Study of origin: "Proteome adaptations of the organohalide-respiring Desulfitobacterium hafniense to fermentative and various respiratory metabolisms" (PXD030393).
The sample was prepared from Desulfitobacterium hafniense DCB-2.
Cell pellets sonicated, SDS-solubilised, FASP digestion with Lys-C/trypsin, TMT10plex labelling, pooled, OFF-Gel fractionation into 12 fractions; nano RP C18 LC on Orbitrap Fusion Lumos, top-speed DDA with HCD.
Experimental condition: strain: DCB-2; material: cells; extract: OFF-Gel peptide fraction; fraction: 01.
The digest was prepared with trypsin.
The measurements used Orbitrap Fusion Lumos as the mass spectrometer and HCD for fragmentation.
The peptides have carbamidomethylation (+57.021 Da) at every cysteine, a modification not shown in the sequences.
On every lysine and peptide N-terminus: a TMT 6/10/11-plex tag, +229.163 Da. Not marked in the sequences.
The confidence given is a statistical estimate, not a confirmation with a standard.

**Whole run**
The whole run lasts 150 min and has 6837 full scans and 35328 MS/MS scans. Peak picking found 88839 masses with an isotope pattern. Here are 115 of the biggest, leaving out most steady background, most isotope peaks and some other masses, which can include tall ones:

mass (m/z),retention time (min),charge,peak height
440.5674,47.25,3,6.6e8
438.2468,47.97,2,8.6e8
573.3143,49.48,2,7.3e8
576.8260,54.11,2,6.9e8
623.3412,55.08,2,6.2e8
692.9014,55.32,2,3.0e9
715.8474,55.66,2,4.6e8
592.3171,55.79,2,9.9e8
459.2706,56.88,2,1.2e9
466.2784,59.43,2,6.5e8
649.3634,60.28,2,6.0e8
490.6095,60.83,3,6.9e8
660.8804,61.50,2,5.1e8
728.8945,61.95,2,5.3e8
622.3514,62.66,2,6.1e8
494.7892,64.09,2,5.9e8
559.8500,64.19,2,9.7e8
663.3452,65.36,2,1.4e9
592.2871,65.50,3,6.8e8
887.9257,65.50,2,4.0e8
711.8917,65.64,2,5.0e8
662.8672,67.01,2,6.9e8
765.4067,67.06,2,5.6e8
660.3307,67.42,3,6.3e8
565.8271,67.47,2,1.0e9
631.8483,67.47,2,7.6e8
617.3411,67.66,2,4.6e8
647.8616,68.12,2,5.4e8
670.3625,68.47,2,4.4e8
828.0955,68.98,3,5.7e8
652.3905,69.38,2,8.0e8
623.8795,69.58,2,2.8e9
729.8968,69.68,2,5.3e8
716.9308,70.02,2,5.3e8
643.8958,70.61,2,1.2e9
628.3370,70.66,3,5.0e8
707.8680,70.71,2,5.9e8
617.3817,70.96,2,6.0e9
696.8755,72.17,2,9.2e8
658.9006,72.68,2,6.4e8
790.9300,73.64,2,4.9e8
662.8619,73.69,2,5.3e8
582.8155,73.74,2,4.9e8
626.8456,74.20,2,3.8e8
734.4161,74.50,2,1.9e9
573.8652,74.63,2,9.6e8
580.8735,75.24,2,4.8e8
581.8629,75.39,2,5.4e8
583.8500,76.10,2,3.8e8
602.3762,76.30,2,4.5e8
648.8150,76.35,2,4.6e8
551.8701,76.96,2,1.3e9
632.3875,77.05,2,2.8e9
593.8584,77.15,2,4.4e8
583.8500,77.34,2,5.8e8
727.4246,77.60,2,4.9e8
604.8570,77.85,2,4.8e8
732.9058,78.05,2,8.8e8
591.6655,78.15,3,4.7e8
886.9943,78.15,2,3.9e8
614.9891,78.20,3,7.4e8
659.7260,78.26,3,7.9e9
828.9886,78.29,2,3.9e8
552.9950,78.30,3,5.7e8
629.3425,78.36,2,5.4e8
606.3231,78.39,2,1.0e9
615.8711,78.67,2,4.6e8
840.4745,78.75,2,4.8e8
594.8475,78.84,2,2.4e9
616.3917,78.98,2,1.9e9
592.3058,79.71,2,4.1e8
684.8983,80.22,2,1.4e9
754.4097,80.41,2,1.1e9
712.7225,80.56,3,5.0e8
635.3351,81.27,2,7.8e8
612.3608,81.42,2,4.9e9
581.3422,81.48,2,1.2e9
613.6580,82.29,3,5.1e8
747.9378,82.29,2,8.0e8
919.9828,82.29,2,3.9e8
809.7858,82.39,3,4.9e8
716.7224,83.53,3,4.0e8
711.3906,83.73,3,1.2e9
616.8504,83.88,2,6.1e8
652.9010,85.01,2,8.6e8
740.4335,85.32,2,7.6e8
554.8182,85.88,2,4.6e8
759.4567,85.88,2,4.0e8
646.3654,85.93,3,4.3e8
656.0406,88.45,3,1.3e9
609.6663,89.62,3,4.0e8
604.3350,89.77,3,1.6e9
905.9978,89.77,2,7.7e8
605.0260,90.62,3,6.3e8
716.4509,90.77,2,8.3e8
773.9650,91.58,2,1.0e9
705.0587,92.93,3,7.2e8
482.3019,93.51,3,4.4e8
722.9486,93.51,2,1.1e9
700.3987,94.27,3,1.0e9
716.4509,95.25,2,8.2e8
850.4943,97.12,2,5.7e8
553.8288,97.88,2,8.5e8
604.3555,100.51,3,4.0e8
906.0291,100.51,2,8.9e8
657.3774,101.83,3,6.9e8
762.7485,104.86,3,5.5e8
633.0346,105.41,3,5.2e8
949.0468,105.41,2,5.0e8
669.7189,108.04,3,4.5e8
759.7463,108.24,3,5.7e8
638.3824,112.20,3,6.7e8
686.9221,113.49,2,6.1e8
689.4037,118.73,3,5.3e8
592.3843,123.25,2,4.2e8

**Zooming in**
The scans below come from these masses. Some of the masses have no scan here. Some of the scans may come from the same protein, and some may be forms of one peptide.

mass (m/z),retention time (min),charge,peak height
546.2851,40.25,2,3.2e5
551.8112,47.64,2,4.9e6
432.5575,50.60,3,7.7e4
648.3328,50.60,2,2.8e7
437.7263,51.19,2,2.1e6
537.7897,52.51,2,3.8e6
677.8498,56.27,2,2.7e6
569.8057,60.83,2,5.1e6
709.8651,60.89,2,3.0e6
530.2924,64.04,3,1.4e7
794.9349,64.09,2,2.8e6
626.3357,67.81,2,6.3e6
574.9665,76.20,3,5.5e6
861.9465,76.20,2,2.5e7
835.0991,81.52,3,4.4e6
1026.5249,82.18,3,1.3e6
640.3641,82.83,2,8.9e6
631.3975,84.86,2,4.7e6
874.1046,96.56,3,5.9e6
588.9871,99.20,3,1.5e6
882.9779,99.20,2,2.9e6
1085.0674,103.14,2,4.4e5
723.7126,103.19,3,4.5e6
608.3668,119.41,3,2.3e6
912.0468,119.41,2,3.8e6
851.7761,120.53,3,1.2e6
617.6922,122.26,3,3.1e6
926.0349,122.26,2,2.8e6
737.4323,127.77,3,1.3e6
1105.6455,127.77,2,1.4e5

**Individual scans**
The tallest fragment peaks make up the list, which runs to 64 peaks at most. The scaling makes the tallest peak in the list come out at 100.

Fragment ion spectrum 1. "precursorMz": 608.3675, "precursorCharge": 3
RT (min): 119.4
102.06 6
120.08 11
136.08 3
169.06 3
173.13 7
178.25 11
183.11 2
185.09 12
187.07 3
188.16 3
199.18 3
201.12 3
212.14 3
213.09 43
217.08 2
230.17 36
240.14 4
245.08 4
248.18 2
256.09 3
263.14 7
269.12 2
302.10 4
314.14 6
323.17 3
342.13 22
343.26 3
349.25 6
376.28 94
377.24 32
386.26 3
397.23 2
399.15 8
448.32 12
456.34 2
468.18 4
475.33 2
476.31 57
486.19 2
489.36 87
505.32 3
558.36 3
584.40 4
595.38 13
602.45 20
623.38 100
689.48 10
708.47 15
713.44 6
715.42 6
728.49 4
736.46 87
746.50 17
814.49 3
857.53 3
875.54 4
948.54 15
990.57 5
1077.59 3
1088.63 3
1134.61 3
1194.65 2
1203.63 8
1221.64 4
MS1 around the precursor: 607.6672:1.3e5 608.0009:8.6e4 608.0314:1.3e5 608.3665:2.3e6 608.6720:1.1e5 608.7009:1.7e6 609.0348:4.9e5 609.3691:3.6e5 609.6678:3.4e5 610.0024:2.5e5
Peak identities: y_1 (376.28), y_2 (489.36), y_3 (602.45), y_4 (689.48), y_5 (746.50), y_6 (875.54), y_7 (990.57), b_1 (377.24), b_2 (476.31), b_3 (623.38), b_4 (736.46), b_6 (948.54), b_7 (1077.59), b_8 (1134.61), b_9 (1221.64), y_5-H2O (728.49), y_6-H2O (857.53), b_9-H2O (1203.63), a_1 (349.25), a_2 (448.32), a_3 (595.38), a_4 (708.47), int. EG-H2O (169.06), int. SL-CO (173.13), int. SL-H2O (183.11), int. PD-CO (185.09), int. EG (187.07), int. SL (201.12), int. PD (213.09), int. DE-CO (217.08), int. DE (245.08), int. DEG (302.10), int. PDE (342.13), int. PDEG (399.15), int. PDEGS (486.19), imm. E (102.06), imm. F (120.08), whole tag (230.17)
What it could be:
1. FVFLPDEGSLIK - 0.99

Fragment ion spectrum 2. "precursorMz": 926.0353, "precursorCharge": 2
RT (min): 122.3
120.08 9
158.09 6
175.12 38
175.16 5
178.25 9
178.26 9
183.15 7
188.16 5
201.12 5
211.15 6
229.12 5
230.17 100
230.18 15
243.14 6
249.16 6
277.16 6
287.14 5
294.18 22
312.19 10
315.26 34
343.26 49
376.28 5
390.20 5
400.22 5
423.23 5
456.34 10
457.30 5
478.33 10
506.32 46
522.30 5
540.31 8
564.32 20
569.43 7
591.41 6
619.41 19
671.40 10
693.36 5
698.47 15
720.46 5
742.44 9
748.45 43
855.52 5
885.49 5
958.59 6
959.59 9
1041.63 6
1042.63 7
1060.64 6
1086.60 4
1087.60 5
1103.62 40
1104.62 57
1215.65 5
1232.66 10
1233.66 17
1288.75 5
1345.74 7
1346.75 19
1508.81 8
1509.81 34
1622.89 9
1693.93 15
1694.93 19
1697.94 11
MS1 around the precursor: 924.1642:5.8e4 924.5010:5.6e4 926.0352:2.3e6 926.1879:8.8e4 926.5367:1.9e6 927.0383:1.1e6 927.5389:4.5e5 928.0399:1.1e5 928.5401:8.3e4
Peak identities: y_1 (175.12), y_4 (564.32), y_5 (693.36), y_9 (1103.62), y_10 (1232.66), y_11 (1345.74), y_12 (1508.81), b_1 (343.26), b_2 (506.32), b_3 (619.41), b_4 (748.45), b_6 (958.59), y_1-NH3 (158.09), y_2-NH3 (287.14), y_3-NH3 (400.22), y_9-NH3 (1086.60), b_7-H2O (1041.63), a_1 (315.26), a_2 (478.33), a_3 (591.41), a_4 (720.46), int. PL-CO (183.15), int. TV (201.12), int. PL (211.15), int. VE (229.12), int. IE (243.14), int. YI-CO (249.16), int. YI (277.16), int. PLT-H2O (294.18), int. PLT (312.19), int. EFL (390.20), int. PLTVE (540.31), imm. F (120.08), whole tag (230.17), b_7-H2O isotope (1042.63), y_9-NH3 isotope (1087.60)
What it could be:
1. IYIEPLTVEFLER - 0.99

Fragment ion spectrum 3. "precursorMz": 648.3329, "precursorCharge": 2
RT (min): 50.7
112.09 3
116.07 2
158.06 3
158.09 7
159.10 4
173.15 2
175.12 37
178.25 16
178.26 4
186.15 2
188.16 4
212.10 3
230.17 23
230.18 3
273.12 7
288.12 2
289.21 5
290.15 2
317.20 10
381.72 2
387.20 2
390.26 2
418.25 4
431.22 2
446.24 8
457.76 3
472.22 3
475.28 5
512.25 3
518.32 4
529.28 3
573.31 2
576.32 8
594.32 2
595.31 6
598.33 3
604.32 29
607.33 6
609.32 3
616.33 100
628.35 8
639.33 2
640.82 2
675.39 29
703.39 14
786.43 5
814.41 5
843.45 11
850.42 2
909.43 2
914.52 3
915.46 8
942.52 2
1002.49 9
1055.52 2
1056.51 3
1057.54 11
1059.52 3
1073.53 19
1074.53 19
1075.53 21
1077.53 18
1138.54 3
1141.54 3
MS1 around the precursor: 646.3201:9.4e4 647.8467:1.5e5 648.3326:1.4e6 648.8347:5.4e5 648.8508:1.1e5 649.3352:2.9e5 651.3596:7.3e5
Peak identities: y_1 (175.12), y_2 (290.15), y_4 (446.24), b_1 (317.20), b_2 (418.25), b_3 (475.28), b_4 (604.32), b_5 (703.39), b_6 (850.42), y_1-NH3 (158.09), y_2-NH3 (273.12), y_5-CH4SO (529.28), y_6-CH4SO (628.35), y_8-CH4SO (814.41), y_9-CH4SO (915.46), b_6-CH4SO (786.43), b_7-CH4SO (843.45), b_8-CH4SO (942.52), b_9-CH4SO (1057.54), a_1 (289.21), a_2 (390.26), a_4 (576.32), a_5 (675.39), precursor-CH4SO 2+ (616.33), int. TGE (288.12), imm. R-NH3 (112.09), whole tag (230.17)
What it could be:
1. STGEVM(+15.99)GVDR - 0.99

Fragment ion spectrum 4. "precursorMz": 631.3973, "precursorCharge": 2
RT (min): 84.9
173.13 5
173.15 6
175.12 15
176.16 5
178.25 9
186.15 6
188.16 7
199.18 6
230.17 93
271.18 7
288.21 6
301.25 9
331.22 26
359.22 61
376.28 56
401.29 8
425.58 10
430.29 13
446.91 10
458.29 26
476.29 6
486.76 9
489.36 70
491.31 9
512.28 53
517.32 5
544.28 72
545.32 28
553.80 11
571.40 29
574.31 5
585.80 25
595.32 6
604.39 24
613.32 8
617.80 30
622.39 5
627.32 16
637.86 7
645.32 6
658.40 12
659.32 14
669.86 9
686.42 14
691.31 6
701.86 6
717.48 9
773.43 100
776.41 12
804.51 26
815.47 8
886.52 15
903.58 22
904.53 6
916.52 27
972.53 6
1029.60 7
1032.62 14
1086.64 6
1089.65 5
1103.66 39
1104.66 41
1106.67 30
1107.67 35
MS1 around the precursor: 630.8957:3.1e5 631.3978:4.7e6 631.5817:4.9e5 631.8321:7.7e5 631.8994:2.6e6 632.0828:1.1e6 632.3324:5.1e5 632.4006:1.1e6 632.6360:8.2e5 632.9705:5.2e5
Peak identities: y_1 (376.28), y_2 (489.36), y_3 (604.39), y_4 (717.48), y_5 (804.51), y_6 (903.58), b_1 (359.22), b_2 (458.29), b_3 (545.32), b_4 (658.40), b_5 (773.43), b_6 (886.52), a_1 (331.22), a_2 (430.29), a_3 (517.32), precursor-H2O 2+ (622.39), whole tag (230.17)
What it could be:
1. EVSLN(+0.98)IK - 0.99

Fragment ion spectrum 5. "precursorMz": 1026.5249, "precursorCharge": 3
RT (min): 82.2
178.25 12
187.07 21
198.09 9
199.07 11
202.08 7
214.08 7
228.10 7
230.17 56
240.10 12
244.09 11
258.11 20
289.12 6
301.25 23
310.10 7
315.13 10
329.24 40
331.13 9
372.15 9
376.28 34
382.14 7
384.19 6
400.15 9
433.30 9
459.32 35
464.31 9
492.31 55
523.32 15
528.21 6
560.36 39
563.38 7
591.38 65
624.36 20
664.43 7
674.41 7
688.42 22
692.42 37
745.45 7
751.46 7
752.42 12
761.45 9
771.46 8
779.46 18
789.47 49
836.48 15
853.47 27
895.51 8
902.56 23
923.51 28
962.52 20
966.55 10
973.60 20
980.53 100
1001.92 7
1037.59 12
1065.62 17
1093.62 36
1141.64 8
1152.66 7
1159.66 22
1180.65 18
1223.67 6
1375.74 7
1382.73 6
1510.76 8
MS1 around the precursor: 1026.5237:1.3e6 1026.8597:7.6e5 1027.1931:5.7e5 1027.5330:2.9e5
Peak identities: y_1 (376.28), y_2 (523.32), y_3 (624.36), y_4 (752.42), y_5 (853.47), y_6 (966.55), y_7 (1037.59), b_1 (329.24), b_2 (492.31), b_3 (591.38), b_4 (692.42), b_5 (779.46), b_6 (836.48), b_7 (923.51), b_8 (980.53), b_9 (1093.62), b_10 (1180.65), b_14 (1510.76), y_2-CH4SO (459.32), y_3-CH4SO (560.36), y_4-CH4SO (688.42), y_5-CH4SO (789.47), y_6-CH4SO (902.56), y_7-CH4SO (973.60), y_9-CH4SO (1159.66), y_11-CH4SO (1375.74), b_4-H2O (674.41), b_5-H2O (761.45), b_8-H2O (962.52), a_1 (301.25), a_2 (464.31), a_3 (563.38), a_4 (664.43), a_5 (751.46), a_7 (895.51), a_9 (1065.62), a_10 (1152.66), int. GE (187.07), int. GSG (202.08), int. EQ-H2O (240.10), int. GGE (244.09), int. EQ (258.11), int. SGSG (289.12), int. GEQ (315.13), int. SGGE (331.13), int. GGEQ (372.15), whole tag (230.17)
What it could be:
1. VYVTSGSGISSGGEQSEGEALTQTM(+15.99)K - 0.99

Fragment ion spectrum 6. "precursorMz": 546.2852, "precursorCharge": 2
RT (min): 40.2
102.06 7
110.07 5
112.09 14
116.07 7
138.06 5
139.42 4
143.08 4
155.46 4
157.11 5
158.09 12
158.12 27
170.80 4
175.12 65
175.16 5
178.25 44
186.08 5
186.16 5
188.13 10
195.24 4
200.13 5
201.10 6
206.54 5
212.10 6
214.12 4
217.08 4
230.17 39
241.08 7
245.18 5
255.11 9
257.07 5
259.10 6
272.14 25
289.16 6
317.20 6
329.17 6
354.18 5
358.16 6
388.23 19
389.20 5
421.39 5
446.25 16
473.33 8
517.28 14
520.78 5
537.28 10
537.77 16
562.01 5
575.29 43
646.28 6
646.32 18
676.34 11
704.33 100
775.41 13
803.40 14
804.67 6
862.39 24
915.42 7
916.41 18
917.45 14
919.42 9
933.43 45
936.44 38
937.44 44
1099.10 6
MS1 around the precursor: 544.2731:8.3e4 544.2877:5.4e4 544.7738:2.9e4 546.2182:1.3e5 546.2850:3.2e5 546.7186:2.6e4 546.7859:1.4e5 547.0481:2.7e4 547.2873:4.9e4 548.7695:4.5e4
Peak identities: y_1 (175.12), y_2 (289.16), y_3 (388.23), y_4 (517.28), y_5 (646.32), b_1 (317.20), b_2 (446.25), b_3 (575.29), b_4 (704.33), b_5 (803.40), b_6 (917.45), y_1-H2O (157.11), y_1-NH3 (158.09), y_2-NH3 (272.14), a_4 (676.34), a_5 (775.41), precursor-H2O 2+ (537.28), precursor-NH3 2+ (537.77), int. VN (214.12), int. EE-H2O (241.08), int. EE (259.10), int. EEV (358.16), imm. E (102.06), imm. R-NH3 (112.09), whole tag (230.17)
What it could be:
1. SEEEVNR - 0.99

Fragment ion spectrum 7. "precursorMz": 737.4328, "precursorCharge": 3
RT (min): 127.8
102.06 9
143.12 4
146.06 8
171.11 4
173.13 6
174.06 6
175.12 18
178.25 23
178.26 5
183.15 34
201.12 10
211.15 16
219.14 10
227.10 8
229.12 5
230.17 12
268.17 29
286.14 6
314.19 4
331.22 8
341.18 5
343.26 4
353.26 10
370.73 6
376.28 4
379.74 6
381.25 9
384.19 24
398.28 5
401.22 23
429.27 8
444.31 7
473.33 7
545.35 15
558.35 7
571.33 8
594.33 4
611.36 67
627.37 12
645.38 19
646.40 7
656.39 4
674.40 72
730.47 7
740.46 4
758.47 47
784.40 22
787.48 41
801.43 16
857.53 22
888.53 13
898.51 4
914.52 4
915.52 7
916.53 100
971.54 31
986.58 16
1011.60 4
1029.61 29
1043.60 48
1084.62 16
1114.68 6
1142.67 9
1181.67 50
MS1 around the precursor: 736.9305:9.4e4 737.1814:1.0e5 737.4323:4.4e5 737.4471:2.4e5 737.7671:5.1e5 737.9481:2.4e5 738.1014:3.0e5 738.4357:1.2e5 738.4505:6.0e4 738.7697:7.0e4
Peak identities: y_1 (175.12), y_3 (401.22), y_5 (611.36), y_6 (801.43), y_7 (914.52), y_8 (971.54), y_9 (1084.62), y_10 (1181.67), b_1 (331.22), b_2 (444.31), b_3 (545.35), b_4 (674.40), b_5 (787.48), b_6 (916.53), b_7 (1029.61), y_3-NH3 (384.19), y_5-NH3 (594.33), y_6-NH3 (784.40), b_4-H2O (656.39), b_6-H2O (898.51), b_7-H2O (1011.60), a_4 (646.40), a_6 (888.53), int. LG-CO (143.12), int. LG (171.11), int. LP-CO (183.15), int. LP (211.15), int. PE (227.10), int. PLG (268.17), int. LPLG (381.25), int. PLGLW(+3.99) (571.33), imm. E (102.06), whole tag (230.17)
What it could be:
1. TLTELELPLGLW(+3.99)PLPER - 0.90

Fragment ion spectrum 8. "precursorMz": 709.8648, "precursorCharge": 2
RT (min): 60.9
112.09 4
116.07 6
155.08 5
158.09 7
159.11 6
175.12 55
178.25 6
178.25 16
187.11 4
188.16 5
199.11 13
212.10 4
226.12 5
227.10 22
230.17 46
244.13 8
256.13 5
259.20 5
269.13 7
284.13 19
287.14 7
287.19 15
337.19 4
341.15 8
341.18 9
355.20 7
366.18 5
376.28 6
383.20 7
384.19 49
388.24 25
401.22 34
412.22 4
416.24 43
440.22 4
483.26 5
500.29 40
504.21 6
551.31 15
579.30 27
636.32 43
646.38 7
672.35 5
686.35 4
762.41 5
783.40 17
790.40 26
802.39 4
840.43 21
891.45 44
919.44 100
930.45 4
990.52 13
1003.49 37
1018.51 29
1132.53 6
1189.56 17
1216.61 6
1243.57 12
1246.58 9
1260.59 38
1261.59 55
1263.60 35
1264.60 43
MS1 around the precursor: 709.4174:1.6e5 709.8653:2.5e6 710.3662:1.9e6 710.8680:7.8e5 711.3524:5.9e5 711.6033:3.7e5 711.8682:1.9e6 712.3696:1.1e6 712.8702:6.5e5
Peak identities: y_1 (175.12), y_3 (401.22), y_4 (500.29), y_6 (686.35), y_7 (783.40), y_8 (840.43), y_9 (1003.49), y_10 (1132.53), b_1 (287.19), b_2 (416.24), b_3 (579.30), b_4 (636.32), b_6 (790.40), b_7 (919.44), b_8 (1018.51), y_1-NH3 (158.09), y_2-NH3 (287.14), y_3-NH3 (384.19), y_4-NH3 (483.26), a_1 (259.20), a_2 (388.24), a_3 (551.31), a_6 (762.41), a_7 (891.45), a_8 (990.52), int. GP (155.08), int. PE-CO (199.11), int. GPG (212.10), int. PE (227.10), int. PGE (284.13), int. GPGE (341.15), int. PGEV (383.20), imm. R-NH3 (112.09), whole tag (230.17)
What it could be:
1. GEYGPGEVPER - 0.99

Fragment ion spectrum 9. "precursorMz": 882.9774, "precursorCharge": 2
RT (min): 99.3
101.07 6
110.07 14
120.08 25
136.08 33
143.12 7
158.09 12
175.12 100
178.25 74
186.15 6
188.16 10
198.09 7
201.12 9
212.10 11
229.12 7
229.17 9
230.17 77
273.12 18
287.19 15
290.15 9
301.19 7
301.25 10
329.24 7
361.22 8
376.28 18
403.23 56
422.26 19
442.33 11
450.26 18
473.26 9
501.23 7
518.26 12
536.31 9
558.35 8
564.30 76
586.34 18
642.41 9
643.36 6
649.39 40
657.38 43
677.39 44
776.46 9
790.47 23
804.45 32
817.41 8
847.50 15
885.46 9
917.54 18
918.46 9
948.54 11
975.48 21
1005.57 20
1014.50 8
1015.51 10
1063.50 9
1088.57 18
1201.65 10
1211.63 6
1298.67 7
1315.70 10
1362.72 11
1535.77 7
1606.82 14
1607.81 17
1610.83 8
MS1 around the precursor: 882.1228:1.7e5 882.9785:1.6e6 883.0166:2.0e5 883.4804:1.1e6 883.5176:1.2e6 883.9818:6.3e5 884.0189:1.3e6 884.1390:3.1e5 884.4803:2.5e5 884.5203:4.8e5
Peak identities: y_1 (175.12), y_2 (290.15), y_3 (403.23), y_4 (518.26), y_7 (817.41), y_8 (918.46), y_9 (975.48), y_10 (1088.57), y_11 (1201.65), y_12 (1315.70), b_1 (287.19), b_2 (450.26), b_3 (564.30), b_4 (677.39), b_5 (790.47), b_6 (847.50), b_7 (948.54), b_8 (1005.57), b_11 (1362.72), y_1-NH3 (158.09), y_2-NH3 (273.12), y_4-NH3 (501.23), y_12-NH3 (1298.67), a_2 (422.26), a_3 (536.31), a_4 (649.39), int. DI-CO (201.12), int. DI (229.12), imm. Y (136.08), whole tag (230.17)
What it could be:
1. GYNILGTGIEDIDR - 0.99
Another precursor seems to contribute: EGGIAFIYGSQTIENQAQM(+15.99)VSR (3+, m/z 882.12): y_3 (361.22), b_3 (473.26), b_4 (586.34), b_5 (657.38), b_6 (804.45), b_7 (917.54)

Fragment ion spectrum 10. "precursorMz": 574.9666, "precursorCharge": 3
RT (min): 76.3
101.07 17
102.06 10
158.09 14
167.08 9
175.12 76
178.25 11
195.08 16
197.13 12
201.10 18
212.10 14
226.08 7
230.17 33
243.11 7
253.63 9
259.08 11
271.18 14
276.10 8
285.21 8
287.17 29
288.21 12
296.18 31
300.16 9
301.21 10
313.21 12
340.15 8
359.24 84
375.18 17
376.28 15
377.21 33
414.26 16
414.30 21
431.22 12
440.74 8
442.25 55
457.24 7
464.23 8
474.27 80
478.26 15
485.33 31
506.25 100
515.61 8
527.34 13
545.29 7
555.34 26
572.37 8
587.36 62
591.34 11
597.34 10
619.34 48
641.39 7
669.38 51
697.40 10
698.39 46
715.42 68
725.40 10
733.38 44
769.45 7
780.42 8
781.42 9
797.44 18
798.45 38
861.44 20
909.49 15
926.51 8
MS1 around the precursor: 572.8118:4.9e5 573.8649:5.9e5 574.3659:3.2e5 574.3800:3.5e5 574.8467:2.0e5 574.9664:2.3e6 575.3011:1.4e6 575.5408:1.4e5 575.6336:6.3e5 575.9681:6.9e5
Peak identities: y_1 (175.12), y_2 (288.21), y_3 (359.24), y_4 (474.27), y_5 (587.36), y_6 (715.42), b_1 (377.21), b_2 (506.25), b_3 (619.34), b_4 (733.38), b_5 (861.44), y_1-NH3 (158.09), y_2-NH3 (271.18), y_4-NH3 (457.24), y_6-H2O (697.40), y_6-NH3 (698.39), y_7-CH4SO (798.45), y_8-CH4SO (926.51), b_2-CH4SO (442.25), b_3-CH4SO (555.34), b_4-CH4SO (669.38), b_5-CH4SO (797.44), a_2 (478.26), a_3 (591.34), int. NQ (243.11), int. QM(+15.99) (276.10), int. LDA (300.16), imm. Q (101.07), imm. E (102.06), whole tag (230.17)
What it could be:
1. M(+15.99)EINQM(+15.99)QLDALR - 0.99

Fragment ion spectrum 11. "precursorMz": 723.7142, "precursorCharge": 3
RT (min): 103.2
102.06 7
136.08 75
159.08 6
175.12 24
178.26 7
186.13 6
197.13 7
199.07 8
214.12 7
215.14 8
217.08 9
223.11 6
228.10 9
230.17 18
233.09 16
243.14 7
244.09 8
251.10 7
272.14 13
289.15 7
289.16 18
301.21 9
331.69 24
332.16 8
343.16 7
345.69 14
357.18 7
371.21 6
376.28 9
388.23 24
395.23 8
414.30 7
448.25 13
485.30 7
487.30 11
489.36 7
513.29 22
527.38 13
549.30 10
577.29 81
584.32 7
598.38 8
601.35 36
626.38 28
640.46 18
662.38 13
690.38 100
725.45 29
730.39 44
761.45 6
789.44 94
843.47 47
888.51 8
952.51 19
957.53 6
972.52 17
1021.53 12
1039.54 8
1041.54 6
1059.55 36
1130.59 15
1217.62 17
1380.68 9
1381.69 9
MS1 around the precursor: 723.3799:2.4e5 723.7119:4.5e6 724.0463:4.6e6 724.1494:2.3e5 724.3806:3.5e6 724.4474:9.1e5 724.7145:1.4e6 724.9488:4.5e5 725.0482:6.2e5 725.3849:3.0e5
Peak identities: y_1 (175.12), y_2 (289.16), y_3 (388.23), y_4 (487.30), y_5 (601.35), y_6 (730.39), y_7 (843.47), y_8 (972.52), y_9 (1059.55), y_10 (1130.59), y_11 (1217.62), y_12 (1380.68), b_1 (301.21), b_2 (448.25), b_3 (577.29), b_4 (690.38), b_5 (789.44), b_6 (952.51), b_7 (1039.54), y_2-NH3 (272.14), y_3-NH3 (371.21), y_5-NH3 (584.32), y_9-H2O (1041.54), b_3-CH4SO (513.29), b_4-CH4SO (626.38), b_5-CH4SO (725.45), b_6-CH4SO (888.51), b_7-H2O (1021.53), a_3 (549.30), a_4 (662.38), a_5 (761.45), int. SA (159.08), int. NV-CO (186.13), int. SE-H2O (199.07), int. NV (214.12), int. EI-CO (215.14), int. SE (217.08), int. YS-CO (223.11), int. YS-H2O (233.09), int. EI (243.14), int. EN (244.09), int. YS (251.10), int. ENV (343.16), int. LEN (357.18), imm. E (102.06), imm. Y (136.08), whole tag (230.17), y_12 isotope (1381.69)
What it could be:
1. AM(+15.99)EIVYSASELENVVNR - 0.99

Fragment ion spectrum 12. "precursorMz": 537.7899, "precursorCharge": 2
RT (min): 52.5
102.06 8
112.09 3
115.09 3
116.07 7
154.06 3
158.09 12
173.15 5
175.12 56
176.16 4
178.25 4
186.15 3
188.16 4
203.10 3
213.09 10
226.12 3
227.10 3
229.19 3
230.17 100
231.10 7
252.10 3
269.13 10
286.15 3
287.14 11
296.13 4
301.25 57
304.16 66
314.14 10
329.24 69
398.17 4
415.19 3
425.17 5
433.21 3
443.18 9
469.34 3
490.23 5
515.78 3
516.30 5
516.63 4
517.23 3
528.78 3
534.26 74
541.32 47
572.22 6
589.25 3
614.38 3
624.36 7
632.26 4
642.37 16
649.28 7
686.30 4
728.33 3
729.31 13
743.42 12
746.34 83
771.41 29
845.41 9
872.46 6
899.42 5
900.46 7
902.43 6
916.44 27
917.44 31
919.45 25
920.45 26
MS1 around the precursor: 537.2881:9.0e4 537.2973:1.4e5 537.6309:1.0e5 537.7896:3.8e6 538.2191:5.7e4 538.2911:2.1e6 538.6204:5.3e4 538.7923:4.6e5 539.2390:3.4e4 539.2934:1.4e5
Peak identities: y_1 (175.12), y_2 (304.16), y_3 (433.21), y_4 (534.26), y_5 (649.28), y_6 (746.34), b_1 (329.24), b_3 (541.32), b_4 (642.37), b_5 (771.41), b_6 (900.46), y_1-NH3 (158.09), y_2-H2O (286.15), y_2-NH3 (287.14), y_4-NH3 (517.23), y_5-NH3 (632.26), y_6-H2O (728.33), y_6-NH3 (729.31), b_4-H2O (624.36), a_1 (301.25), a_4 (614.38), a_5 (743.42), a_6 (872.46), precursor-H2O 2+ (528.78), int. TE-CO (203.10), int. PD (213.09), int. TE (231.10), int. PDT-H2O (296.13), int. PDT (314.14), int. PDTE (443.18), int. PDTEE (572.22), imm. E (102.06), imm. R-NH3 (112.09), whole tag (230.17)
What it could be:
1. VPDTEER - 0.99

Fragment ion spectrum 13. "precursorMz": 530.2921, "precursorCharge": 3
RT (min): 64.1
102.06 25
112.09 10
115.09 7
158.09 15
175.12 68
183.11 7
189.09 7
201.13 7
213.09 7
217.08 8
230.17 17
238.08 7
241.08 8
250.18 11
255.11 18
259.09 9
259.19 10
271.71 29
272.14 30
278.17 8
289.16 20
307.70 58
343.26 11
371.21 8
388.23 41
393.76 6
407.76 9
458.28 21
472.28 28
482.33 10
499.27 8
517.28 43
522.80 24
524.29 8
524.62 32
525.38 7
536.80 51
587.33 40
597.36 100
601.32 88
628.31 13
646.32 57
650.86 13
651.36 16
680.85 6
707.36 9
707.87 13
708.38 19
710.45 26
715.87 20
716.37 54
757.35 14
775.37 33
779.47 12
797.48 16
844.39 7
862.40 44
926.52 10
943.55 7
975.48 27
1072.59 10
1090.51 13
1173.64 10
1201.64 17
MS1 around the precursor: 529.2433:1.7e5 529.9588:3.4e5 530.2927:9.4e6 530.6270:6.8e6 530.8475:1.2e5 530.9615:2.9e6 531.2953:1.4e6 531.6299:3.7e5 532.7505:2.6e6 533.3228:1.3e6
Relative to scan 6, the neutral mass is about 497.30 Da heavier. The peaks in common include that scan's y_1, y_2, y_3, y_4 and y_5. Moved by the same mass: that scan's b_2 to 943.55 (b_6 here), b_3 to 1072.59 (b_7 here), b_4 to 1201.64 (b_8 here).
Peak identities: y_1 (175.12), y_2 (289.16), y_3 (388.23), y_4 (517.28), y_5 (646.32), y_6 (775.37), y_7 (862.40), y_8 (975.48), y_9 (1090.51), b_1 (343.26), b_2 2+ (250.18), b_3 2+ (307.70), b_5 2+ (407.76), b_6 (943.55), b_6 2+ (472.28), b_7 (1072.59), b_7 2+ (536.80), b_8 (1201.64), b_8 2+ (601.32), b_9 2+ (650.86), y_1-NH3 (158.09), y_2-NH3 (272.14), y_3-NH3 (371.21), y_4-H2O (499.27), y_5-H2O (628.31), y_6-H2O (757.35), y_7-H2O (844.39), b_2-NH3 (482.33), b_3-NH3 (597.36), b_4-NH3 (710.45), b_5-NH3 (797.48), b_6-NH3 (926.52), a_8 (1173.64), precursor-H2O 3+ (524.29), precursor-NH3 3+ (524.62), int. LS-H2O (183.11), int. SE-CO (189.09), int. LS (201.13), int. SE (217.08), int. EE-H2O (241.08), int. EE (259.09), imm. E (102.06), imm. R-NH3 (112.09), whole tag (230.17), b_9 2+ isotope (651.36)
What it could be:
1. IRDLSEEEVNR - 0.99

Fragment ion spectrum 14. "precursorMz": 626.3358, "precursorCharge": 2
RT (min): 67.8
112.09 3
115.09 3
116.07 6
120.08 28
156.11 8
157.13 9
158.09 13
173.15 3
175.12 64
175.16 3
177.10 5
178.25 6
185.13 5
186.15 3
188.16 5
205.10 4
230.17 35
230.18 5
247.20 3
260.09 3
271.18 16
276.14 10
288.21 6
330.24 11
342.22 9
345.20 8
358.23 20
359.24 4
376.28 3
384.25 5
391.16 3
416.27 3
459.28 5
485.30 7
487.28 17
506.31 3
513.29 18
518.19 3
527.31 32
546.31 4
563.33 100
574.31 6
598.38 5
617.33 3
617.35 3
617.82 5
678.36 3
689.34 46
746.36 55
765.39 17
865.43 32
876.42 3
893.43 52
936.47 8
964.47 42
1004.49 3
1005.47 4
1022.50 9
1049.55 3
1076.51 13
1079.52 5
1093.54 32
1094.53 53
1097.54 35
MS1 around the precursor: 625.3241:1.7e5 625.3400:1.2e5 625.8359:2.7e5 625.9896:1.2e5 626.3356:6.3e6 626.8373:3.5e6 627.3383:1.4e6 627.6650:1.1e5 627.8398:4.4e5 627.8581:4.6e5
Peak identities: y_1 (175.12), y_2 (288.21), y_3 (359.24), y_4 (506.31), y_5 (563.33), y_6 (678.36), y_7 (765.39), b_1 (358.23), b_2 (487.28), b_3 (574.31), b_4 (689.34), b_5 (746.36), b_6 (893.43), b_7 (964.47), y_1-NH3 (158.09), y_2-NH3 (271.18), y_3-NH3 (342.22), y_8-H2O (876.42), a_1 (330.24), a_2 (459.28), a_3 (546.31), a_6 (865.43), a_7 (936.47), precursor-H2O 2+ (617.33), precursor-NH3 2+ (617.82), int. AI-CO (157.13), int. GF-CO (177.10), int. AI (185.13), int. GF (205.10), int. SDG (260.09), int. GFA (276.14), int. DGFA (391.16), imm. R-NH3 (112.09), imm. F (120.08), whole tag (230.17)
What it could be:
1. QESDGFAIR - 0.99

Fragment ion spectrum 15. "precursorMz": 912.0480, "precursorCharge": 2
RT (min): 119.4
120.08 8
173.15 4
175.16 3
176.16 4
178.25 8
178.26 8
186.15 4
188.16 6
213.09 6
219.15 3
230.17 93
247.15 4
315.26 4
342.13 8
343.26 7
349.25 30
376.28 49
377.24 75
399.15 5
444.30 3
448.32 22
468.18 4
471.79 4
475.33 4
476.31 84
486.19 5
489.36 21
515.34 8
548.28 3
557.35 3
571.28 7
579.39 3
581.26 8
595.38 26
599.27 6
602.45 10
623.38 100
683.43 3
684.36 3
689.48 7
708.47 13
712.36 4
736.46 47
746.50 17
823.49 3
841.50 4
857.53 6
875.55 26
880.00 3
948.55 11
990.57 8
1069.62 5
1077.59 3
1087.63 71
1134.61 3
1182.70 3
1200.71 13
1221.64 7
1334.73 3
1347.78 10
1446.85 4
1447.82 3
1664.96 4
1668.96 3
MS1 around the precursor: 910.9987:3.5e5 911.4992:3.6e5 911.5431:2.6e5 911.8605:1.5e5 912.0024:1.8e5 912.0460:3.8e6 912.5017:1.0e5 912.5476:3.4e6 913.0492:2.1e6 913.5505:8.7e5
The same neutral mass as scan 1, in a different charge state and at about the same time. Recurring here: scan 1's b_9, y_1, y_2, y_3, y_4, y_5, y_6 and y_7.
Peak identities: y_1 (376.28), y_2 (489.36), y_3 (602.45), y_4 (689.48), y_5 (746.50), y_6 (875.55), y_7 (990.57), y_8 (1087.63), y_9 (1200.71), y_10 (1347.78), y_11 (1446.85), b_1 (377.24), b_2 (476.31), b_3 (623.38), b_4 (736.46), b_6 (948.55), b_7 (1077.59), b_8 (1134.61), b_9 (1221.64), b_10 (1334.73), b_11 (1447.82), y_6-H2O (857.53), y_8-H2O (1069.62), y_9-H2O (1182.70), a_1 (349.25), a_2 (448.32), a_3 (595.38), a_4 (708.47), int. PD (213.09), int. VF-CO (219.15), int. VF (247.15), int. PDE (342.13), int. PDEG (399.15), int. PDEGS (486.19), int. PDEGSL (599.27), imm. F (120.08), whole tag (230.17)
What it could be:
1. FVFLPDEGSLIK - 0.99

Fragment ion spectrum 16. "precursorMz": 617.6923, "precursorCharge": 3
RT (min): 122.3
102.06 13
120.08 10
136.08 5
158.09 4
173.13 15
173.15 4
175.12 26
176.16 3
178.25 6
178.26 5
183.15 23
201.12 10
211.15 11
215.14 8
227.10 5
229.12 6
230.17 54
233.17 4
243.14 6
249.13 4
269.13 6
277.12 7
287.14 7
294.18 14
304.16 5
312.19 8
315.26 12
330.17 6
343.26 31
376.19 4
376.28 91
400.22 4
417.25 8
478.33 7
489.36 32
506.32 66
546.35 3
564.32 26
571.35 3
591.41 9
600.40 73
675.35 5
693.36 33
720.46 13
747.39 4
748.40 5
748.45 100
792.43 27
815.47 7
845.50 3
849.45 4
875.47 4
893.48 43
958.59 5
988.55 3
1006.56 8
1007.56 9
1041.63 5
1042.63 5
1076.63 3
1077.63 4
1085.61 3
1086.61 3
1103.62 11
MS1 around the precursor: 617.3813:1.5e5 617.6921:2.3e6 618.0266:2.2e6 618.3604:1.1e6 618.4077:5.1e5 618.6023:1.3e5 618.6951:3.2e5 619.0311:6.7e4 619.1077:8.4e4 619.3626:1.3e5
The same neutral mass as scan 2, in a different charge state and at about the same time. Recurring here: scan 2's b_1, b_2, b_4, b_6, y_1, y_4, y_5 and y_9.
Peak identities: y_1 (175.12), y_2 (304.16), y_3 (417.25), y_4 (564.32), y_5 (693.36), y_6 (792.43), y_7 (893.48), y_8 (1006.56), y_9 (1103.62), b_1 (343.26), b_2 (506.32), b_4 (748.45), b_5 (845.50), b_6 (958.59), y_1-NH3 (158.09), y_2-NH3 (287.14), y_3-NH3 (400.22), y_5-H2O (675.35), y_7-H2O (875.47), y_8-H2O (988.55), y_9-H2O (1085.61), b_7-H2O (1041.63), a_1 (315.26), a_2 (478.33), a_3 (591.41), a_4 (720.46), int. TV-CO (173.13), int. PL-CO (183.15), int. TV (201.12), int. PL (211.15), int. LT (215.14), int. EP (227.10), int. VE (229.12), int. IE (243.14), int. EF-CO (249.13), int. EF (277.12), int. PLT-H2O (294.18), int. PLT (312.19), int. TVE (330.17), int. VEF (376.19), imm. E (102.06), imm. F (120.08), imm. Y (136.08), whole tag (230.17), y_8 isotope (1007.56), b_7-H2O isotope (1042.63), y_9-H2O isotope (1086.61)
What it could be:
1. IYIEPLTVEFLER - 0.99

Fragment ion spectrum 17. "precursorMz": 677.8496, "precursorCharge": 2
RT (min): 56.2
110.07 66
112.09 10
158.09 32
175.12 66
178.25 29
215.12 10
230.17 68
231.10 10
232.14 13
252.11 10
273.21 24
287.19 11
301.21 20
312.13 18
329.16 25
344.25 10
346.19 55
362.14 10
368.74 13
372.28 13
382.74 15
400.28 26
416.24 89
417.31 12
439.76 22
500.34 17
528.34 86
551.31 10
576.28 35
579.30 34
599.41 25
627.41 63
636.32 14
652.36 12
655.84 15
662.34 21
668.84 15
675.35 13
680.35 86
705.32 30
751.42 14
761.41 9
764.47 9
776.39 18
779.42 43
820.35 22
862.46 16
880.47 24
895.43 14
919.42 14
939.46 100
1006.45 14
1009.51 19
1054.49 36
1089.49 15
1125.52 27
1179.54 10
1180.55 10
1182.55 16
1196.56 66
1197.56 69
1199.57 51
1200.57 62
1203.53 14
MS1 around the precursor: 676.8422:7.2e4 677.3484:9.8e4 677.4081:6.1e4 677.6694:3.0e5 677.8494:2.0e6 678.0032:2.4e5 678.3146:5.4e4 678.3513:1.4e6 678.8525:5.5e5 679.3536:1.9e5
Peak identities: y_1 (175.12), y_2 (232.14), y_3 (346.19), y_5 (576.28), y_6 (675.35), y_7 (776.39), y_8 (939.46), y_9 (1054.49), b_1 (301.21), b_2 (416.24), b_3 (579.30), b_4 (680.35), b_5 (779.42), b_6 (880.47), b_7 (1009.51), y_1-NH3 (158.09), y_2-NH3 (215.12), y_3-NH3 (329.16), b_4-H2O (662.34), b_5-H2O (761.41), b_6-H2O (862.46), a_1 (273.21), a_3 (551.31), a_4 (652.36), a_5 (751.42), precursor-H2O 2+ (668.84), int. TE (231.10), imm. R-NH3 (112.09), whole tag (230.17)
What it could be:
1. ADYTVTENGR - 0.99

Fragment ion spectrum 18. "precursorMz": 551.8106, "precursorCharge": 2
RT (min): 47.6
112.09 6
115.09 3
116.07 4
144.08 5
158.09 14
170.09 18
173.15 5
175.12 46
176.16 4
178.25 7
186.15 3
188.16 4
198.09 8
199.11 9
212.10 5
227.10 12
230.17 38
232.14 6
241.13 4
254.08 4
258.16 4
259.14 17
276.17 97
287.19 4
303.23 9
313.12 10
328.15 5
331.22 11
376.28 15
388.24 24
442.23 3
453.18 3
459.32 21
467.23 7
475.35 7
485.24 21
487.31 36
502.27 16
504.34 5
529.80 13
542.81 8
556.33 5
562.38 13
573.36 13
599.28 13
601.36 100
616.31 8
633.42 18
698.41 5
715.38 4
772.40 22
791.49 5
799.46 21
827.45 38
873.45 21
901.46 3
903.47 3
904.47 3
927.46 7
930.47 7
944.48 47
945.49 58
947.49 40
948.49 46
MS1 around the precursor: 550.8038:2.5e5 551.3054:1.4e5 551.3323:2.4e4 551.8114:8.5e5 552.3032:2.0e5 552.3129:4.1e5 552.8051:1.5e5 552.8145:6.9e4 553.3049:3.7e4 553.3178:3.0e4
Peak identities: y_1 (175.12), y_2 (276.17), y_4 (502.27), y_5 (616.31), y_6 (715.38), y_7 (772.40), b_1 (331.22), b_2 (388.24), b_3 (487.31), b_4 (601.36), b_5 (698.41), b_6 (827.45), y_1-NH3 (158.09), y_2-H2O (258.16), y_2-NH3 (259.14), y_4-NH3 (485.24), y_5-NH3 (599.28), a_1 (303.23), a_3 (459.32), a_4 (573.36), a_6 (799.46), precursor-H2O 2+ (542.81), int. PE-CO (199.11), int. NP (212.10), int. PE (227.10), int. PET (328.15), imm. R-NH3 (112.09), whole tag (230.17)
What it could be:
1. TGVNPETR - 0.99

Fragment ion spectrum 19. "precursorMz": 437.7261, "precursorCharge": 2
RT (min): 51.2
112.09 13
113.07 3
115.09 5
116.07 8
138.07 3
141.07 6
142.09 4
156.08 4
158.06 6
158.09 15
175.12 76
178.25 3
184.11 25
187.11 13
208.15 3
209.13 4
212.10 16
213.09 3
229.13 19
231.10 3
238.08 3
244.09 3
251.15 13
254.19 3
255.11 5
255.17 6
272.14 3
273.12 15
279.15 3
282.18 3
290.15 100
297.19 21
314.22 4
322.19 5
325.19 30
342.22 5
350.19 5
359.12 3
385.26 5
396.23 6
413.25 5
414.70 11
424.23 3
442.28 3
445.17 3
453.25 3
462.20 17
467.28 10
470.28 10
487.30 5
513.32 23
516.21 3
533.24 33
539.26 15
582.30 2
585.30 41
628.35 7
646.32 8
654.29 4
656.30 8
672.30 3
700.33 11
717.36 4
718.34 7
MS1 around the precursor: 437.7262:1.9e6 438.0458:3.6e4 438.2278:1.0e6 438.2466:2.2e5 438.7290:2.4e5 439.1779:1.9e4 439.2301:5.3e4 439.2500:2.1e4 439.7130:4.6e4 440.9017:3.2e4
Peak identities: no assignments
What it could be: no reliable match

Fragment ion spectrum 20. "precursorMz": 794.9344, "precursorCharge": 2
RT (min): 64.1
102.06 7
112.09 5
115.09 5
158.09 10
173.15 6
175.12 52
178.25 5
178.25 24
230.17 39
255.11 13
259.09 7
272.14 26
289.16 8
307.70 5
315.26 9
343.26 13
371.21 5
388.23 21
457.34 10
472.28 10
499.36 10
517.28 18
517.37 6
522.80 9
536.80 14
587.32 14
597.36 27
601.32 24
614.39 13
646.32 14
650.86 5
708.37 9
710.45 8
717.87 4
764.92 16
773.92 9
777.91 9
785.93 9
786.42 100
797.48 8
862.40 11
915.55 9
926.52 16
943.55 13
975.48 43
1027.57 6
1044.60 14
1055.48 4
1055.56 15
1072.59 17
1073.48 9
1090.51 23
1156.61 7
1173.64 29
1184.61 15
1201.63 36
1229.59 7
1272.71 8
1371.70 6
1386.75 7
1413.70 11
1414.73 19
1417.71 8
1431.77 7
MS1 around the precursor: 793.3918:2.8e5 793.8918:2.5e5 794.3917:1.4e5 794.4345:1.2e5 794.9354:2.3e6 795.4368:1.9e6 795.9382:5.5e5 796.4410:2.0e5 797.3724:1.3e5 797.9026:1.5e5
Same neutral mass as scan 13, at another charge and at about the same time. Shared peaks include scan 13's y_1, y_2, y_3, y_4, y_5, y_7, y_8 and y_9.
Peak identities: y_1 (175.12), y_2 (289.16), y_3 (388.23), y_4 (517.28), y_5 (646.32), y_7 (862.40), y_8 (975.48), y_9 (1090.51), b_1 (343.26), b_2 (499.36), b_3 (614.39), b_6 (943.55), b_6 2+ (472.28), b_7 (1072.59), b_7 2+ (536.80), b_8 (1201.63), b_8 2+ (601.32), b_9 2+ (650.86), y_1-NH3 (158.09), y_2-NH3 (272.14), y_3-NH3 (371.21), y_9-NH3 (1073.48), y_10-NH3 (1229.59), b_3-NH3 (597.36), b_4-NH3 (710.45), b_5-NH3 (797.48), b_6-NH3 (926.52), b_7-NH3 (1055.56), b_8-NH3 (1184.61), a_1 (315.26), a_6 (915.55), a_7 (1044.60), a_8 (1173.64), precursor-H2O 2+ (785.93), precursor-NH3 2+ (786.42), int. EE (259.09), imm. E (102.06), imm. R-NH3 (112.09), whole tag (230.17)
What it could be:
1. IRDLSEEEVNR - 0.99

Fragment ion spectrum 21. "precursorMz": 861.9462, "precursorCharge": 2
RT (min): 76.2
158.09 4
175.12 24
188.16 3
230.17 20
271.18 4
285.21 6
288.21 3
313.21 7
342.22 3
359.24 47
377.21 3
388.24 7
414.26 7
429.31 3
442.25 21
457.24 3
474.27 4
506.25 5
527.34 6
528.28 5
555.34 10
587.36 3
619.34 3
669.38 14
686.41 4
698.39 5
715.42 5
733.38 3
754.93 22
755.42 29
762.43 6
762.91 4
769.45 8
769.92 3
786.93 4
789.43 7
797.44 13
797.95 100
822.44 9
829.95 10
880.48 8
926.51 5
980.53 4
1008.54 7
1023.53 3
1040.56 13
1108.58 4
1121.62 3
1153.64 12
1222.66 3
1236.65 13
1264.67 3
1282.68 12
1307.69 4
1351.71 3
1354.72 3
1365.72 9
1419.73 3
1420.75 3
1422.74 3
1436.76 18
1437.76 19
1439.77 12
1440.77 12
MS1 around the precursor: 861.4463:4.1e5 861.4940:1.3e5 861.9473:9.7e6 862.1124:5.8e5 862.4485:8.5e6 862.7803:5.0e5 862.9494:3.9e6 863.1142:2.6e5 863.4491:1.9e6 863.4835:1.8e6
Same neutral mass as scan 10, in a different charge state and at about the same time. The peaks in common include scan 10's b_3, b_4, y_1, y_2, y_3, y_4, y_5 and y_6.
Peak identities: y_1 (175.12), y_2 (288.21), y_3 (359.24), y_4 (474.27), y_5 (587.36), y_6 (715.42), b_1 (377.21), b_2 (506.25), b_3 (619.34), b_4 (733.38), y_1-NH3 (158.09), y_2-NH3 (271.18), y_3-NH3 (342.22), y_4-NH3 (457.24), y_6-NH3 (698.39), y_8-CH4SO (926.51), y_9-CH4SO (1040.56), y_10-CH4SO (1153.64), y_11-CH4SO (1282.68), b_2-CH4SO (442.25), b_3-CH4SO (555.34), b_4-CH4SO (669.38), b_5-CH4SO (797.44), precursor-CH4SO 2+ (829.95), whole tag (230.17)
What it could be:
1. M(+15.99)EINQM(+15.99)QLDALR - 0.99

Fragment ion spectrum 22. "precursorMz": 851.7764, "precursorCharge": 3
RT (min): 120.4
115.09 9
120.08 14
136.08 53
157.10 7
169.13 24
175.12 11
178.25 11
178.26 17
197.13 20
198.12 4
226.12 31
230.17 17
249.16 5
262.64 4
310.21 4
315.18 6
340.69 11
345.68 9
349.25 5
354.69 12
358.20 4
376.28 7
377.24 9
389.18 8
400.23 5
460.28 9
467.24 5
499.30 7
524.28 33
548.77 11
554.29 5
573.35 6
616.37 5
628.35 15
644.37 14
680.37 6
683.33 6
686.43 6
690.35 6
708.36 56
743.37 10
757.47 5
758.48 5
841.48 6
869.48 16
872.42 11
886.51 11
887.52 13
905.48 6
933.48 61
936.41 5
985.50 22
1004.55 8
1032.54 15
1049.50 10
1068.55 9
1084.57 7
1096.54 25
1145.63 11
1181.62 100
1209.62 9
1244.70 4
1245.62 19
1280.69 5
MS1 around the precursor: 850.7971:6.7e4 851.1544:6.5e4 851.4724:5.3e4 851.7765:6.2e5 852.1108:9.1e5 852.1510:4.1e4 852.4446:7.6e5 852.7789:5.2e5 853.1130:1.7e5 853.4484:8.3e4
Peak identities: y_1 (175.12), y_8 (936.41), y_9 (1049.50), y_11 (1245.62), b_1 (377.24), b_2 (524.28), b_4 (708.36), b_6 (933.48), b_7 (1096.54), b_8 (1209.62), y_4-CH4SO (400.23), y_5-CH4SO (499.30), y_6-CH4SO (628.35), y_7-CH4SO (743.37), y_8-CH4SO (872.42), y_9-CH4SO (985.50), y_10-CH4SO (1084.57), y_12-CH4SO (1280.69), b_2-CH4SO (460.28), b_4-CH4SO (644.37), b_4-H2O (690.35), b_6-CH4SO (869.48), b_7-CH4SO (1032.54), b_8-CH4SO (1145.63), b_9-CH4SO (1244.70), a_1 (349.25), a_4 (680.37), a_6 (905.48), a_7 (1068.55), a_8 (1181.62), int. LVP (310.21), int. PQY (389.18), int. PVLED (554.29), int. PVLEDE (683.33), imm. F (120.08), imm. Y (136.08), whole tag (230.17)
What it could be:
1. FM(+15.99)PSPQYLVPVLEDEVM(+15.99)AAR - 0.99

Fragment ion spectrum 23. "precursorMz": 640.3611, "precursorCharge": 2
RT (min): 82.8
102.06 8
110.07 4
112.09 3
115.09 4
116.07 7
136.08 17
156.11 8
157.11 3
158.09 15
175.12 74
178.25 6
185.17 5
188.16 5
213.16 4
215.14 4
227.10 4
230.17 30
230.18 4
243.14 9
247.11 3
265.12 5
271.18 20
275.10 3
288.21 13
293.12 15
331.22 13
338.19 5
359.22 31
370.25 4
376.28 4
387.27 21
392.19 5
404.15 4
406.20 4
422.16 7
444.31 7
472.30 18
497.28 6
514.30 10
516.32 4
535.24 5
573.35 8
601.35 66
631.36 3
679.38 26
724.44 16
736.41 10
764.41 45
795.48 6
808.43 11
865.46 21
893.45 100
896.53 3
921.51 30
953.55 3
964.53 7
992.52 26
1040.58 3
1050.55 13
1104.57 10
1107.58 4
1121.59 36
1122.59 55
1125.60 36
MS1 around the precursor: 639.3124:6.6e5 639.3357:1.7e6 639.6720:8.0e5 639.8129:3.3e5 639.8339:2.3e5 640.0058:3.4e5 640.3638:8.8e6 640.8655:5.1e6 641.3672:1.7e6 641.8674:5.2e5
Peak identities: y_1 (175.12), y_2 (288.21), y_3 (387.27), y_4 (516.32), y_5 (679.38), y_6 (808.43), y_7 (921.51), b_1 (359.22), b_2 (472.30), b_3 (601.35), b_4 (764.41), b_5 (893.45), b_6 (992.52), y_1-H2O (157.11), y_1-NH3 (158.09), y_2-NH3 (271.18), y_3-NH3 (370.25), a_1 (331.22), a_2 (444.31), a_3 (573.35), a_4 (736.41), a_5 (865.46), a_6 (964.53), precursor-H2O 2+ (631.36), int. VL-CO (185.17), int. VL (213.16), int. IE-CO (215.14), int. IE (243.14), int. EY-CO (265.12), int. EY-H2O (275.10), int. EY (293.12), int. YEV (392.19), int. EYE-H2O (404.15), int. IEY (406.20), int. EYE (422.16), int. IEYE (535.24), imm. E (102.06), imm. R-NH3 (112.09), imm. Y (136.08), whole tag (230.17)
What it could be:
1. EIEYEVLR - 0.99

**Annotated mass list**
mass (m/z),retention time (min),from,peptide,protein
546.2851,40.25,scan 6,SEEEVNR,rpsM
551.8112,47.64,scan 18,TGVNPETR,rpsM
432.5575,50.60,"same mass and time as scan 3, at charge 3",STGEVM(+15.99)GVDR,carB
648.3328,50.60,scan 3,STGEVM(+15.99)GVDR,carB
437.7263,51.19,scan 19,unknown,-
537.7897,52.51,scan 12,VPDTEER,Prokaryotic membrane lipoprotein lipid attachment site profile (B8FU19)
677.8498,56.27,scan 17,ADYTVTENGR,Prokaryotic membrane lipoprotein lipid attachment site profile (B8FU19)
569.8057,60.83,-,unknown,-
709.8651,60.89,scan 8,GEYGPGEVPER,Prokaryotic membrane lipoprotein lipid attachment site profile (B8FU19)
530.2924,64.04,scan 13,IRDLSEEEVNR,rpsM
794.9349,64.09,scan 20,IRDLSEEEVNR,rpsM
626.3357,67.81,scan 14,QESDGFAIR,carB
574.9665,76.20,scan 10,M(+15.99)EINQM(+15.99)QLDALR,"CheC, inhibitor of MCP methylation (B8FTP7)"
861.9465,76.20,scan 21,M(+15.99)EINQM(+15.99)QLDALR,"CheC, inhibitor of MCP methylation (B8FTP7)"
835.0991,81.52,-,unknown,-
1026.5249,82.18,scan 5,VYVTSGSGISSGGEQSEGEALTQTM(+15.99)K,Prokaryotic membrane lipoprotein lipid attachment site profile (B8FU19)
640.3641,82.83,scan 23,EIEYEVLR,carB
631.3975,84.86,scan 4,EVSLN(+0.98)IK,rpsM
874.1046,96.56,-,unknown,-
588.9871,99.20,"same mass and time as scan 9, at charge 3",GYNILGTGIEDIDR,carB
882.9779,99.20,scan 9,GYNILGTGIEDIDR,carB
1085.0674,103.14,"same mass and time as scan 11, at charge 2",AM(+15.99)EIVYSASELENVVNR,carB
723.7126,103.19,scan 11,AM(+15.99)EIVYSASELENVVNR,carB
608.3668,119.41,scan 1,FVFLPDEGSLIK,"CheC, inhibitor of MCP methylation (B8FTP7)"
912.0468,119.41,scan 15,FVFLPDEGSLIK,"CheC, inhibitor of MCP methylation (B8FTP7)"
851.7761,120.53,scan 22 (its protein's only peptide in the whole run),FM(+15.99)PSPQYLVPVLEDEVM(+15.99)AAR,Uncharacterized protein (B8FY66) (rests on one peptide)
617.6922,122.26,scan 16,IYIEPLTVEFLER,carB
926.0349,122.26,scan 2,IYIEPLTVEFLER,carB
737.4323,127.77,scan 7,TLTELELPLGLW(+3.99)PLPER,carB
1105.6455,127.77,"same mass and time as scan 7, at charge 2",TLTELELPLGLW(+3.99)PLPER,carB

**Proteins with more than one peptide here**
- Scans 1, 10, 15 and 21: 2 peptides of CheC, inhibitor of MCP methylation (Dhaf_4130, B8FTP7). These scans cover residues 1-12 and 180-191 of its 198 residues.
- Scans 2, 3, 7, 9, 11, 14, 16 and 23: 7 peptides of Carbamoyl phosphate synthase large chain (carB, B8FT10). These scans cover residues 70-82, 221-228, 656-669, 722-738, 870-886, 912-921 and 1022-1030 of its 1065 residues.
- Scans 4, 6, 13, 18 and 20: 4 peptides of Small ribosomal subunit protein uS13 (rpsM, B8G1Z1). These scans cover residues 37-55 and 73-79 of its 123 residues.
- Scans 5, 8, 12 and 17: 4 peptides of Prokaryotic membrane lipoprotein lipid attachment site profile (Dhaf_0501, B8FU19). These scans cover residues 121-127, 184-219 and 255-265 of its 330 residues.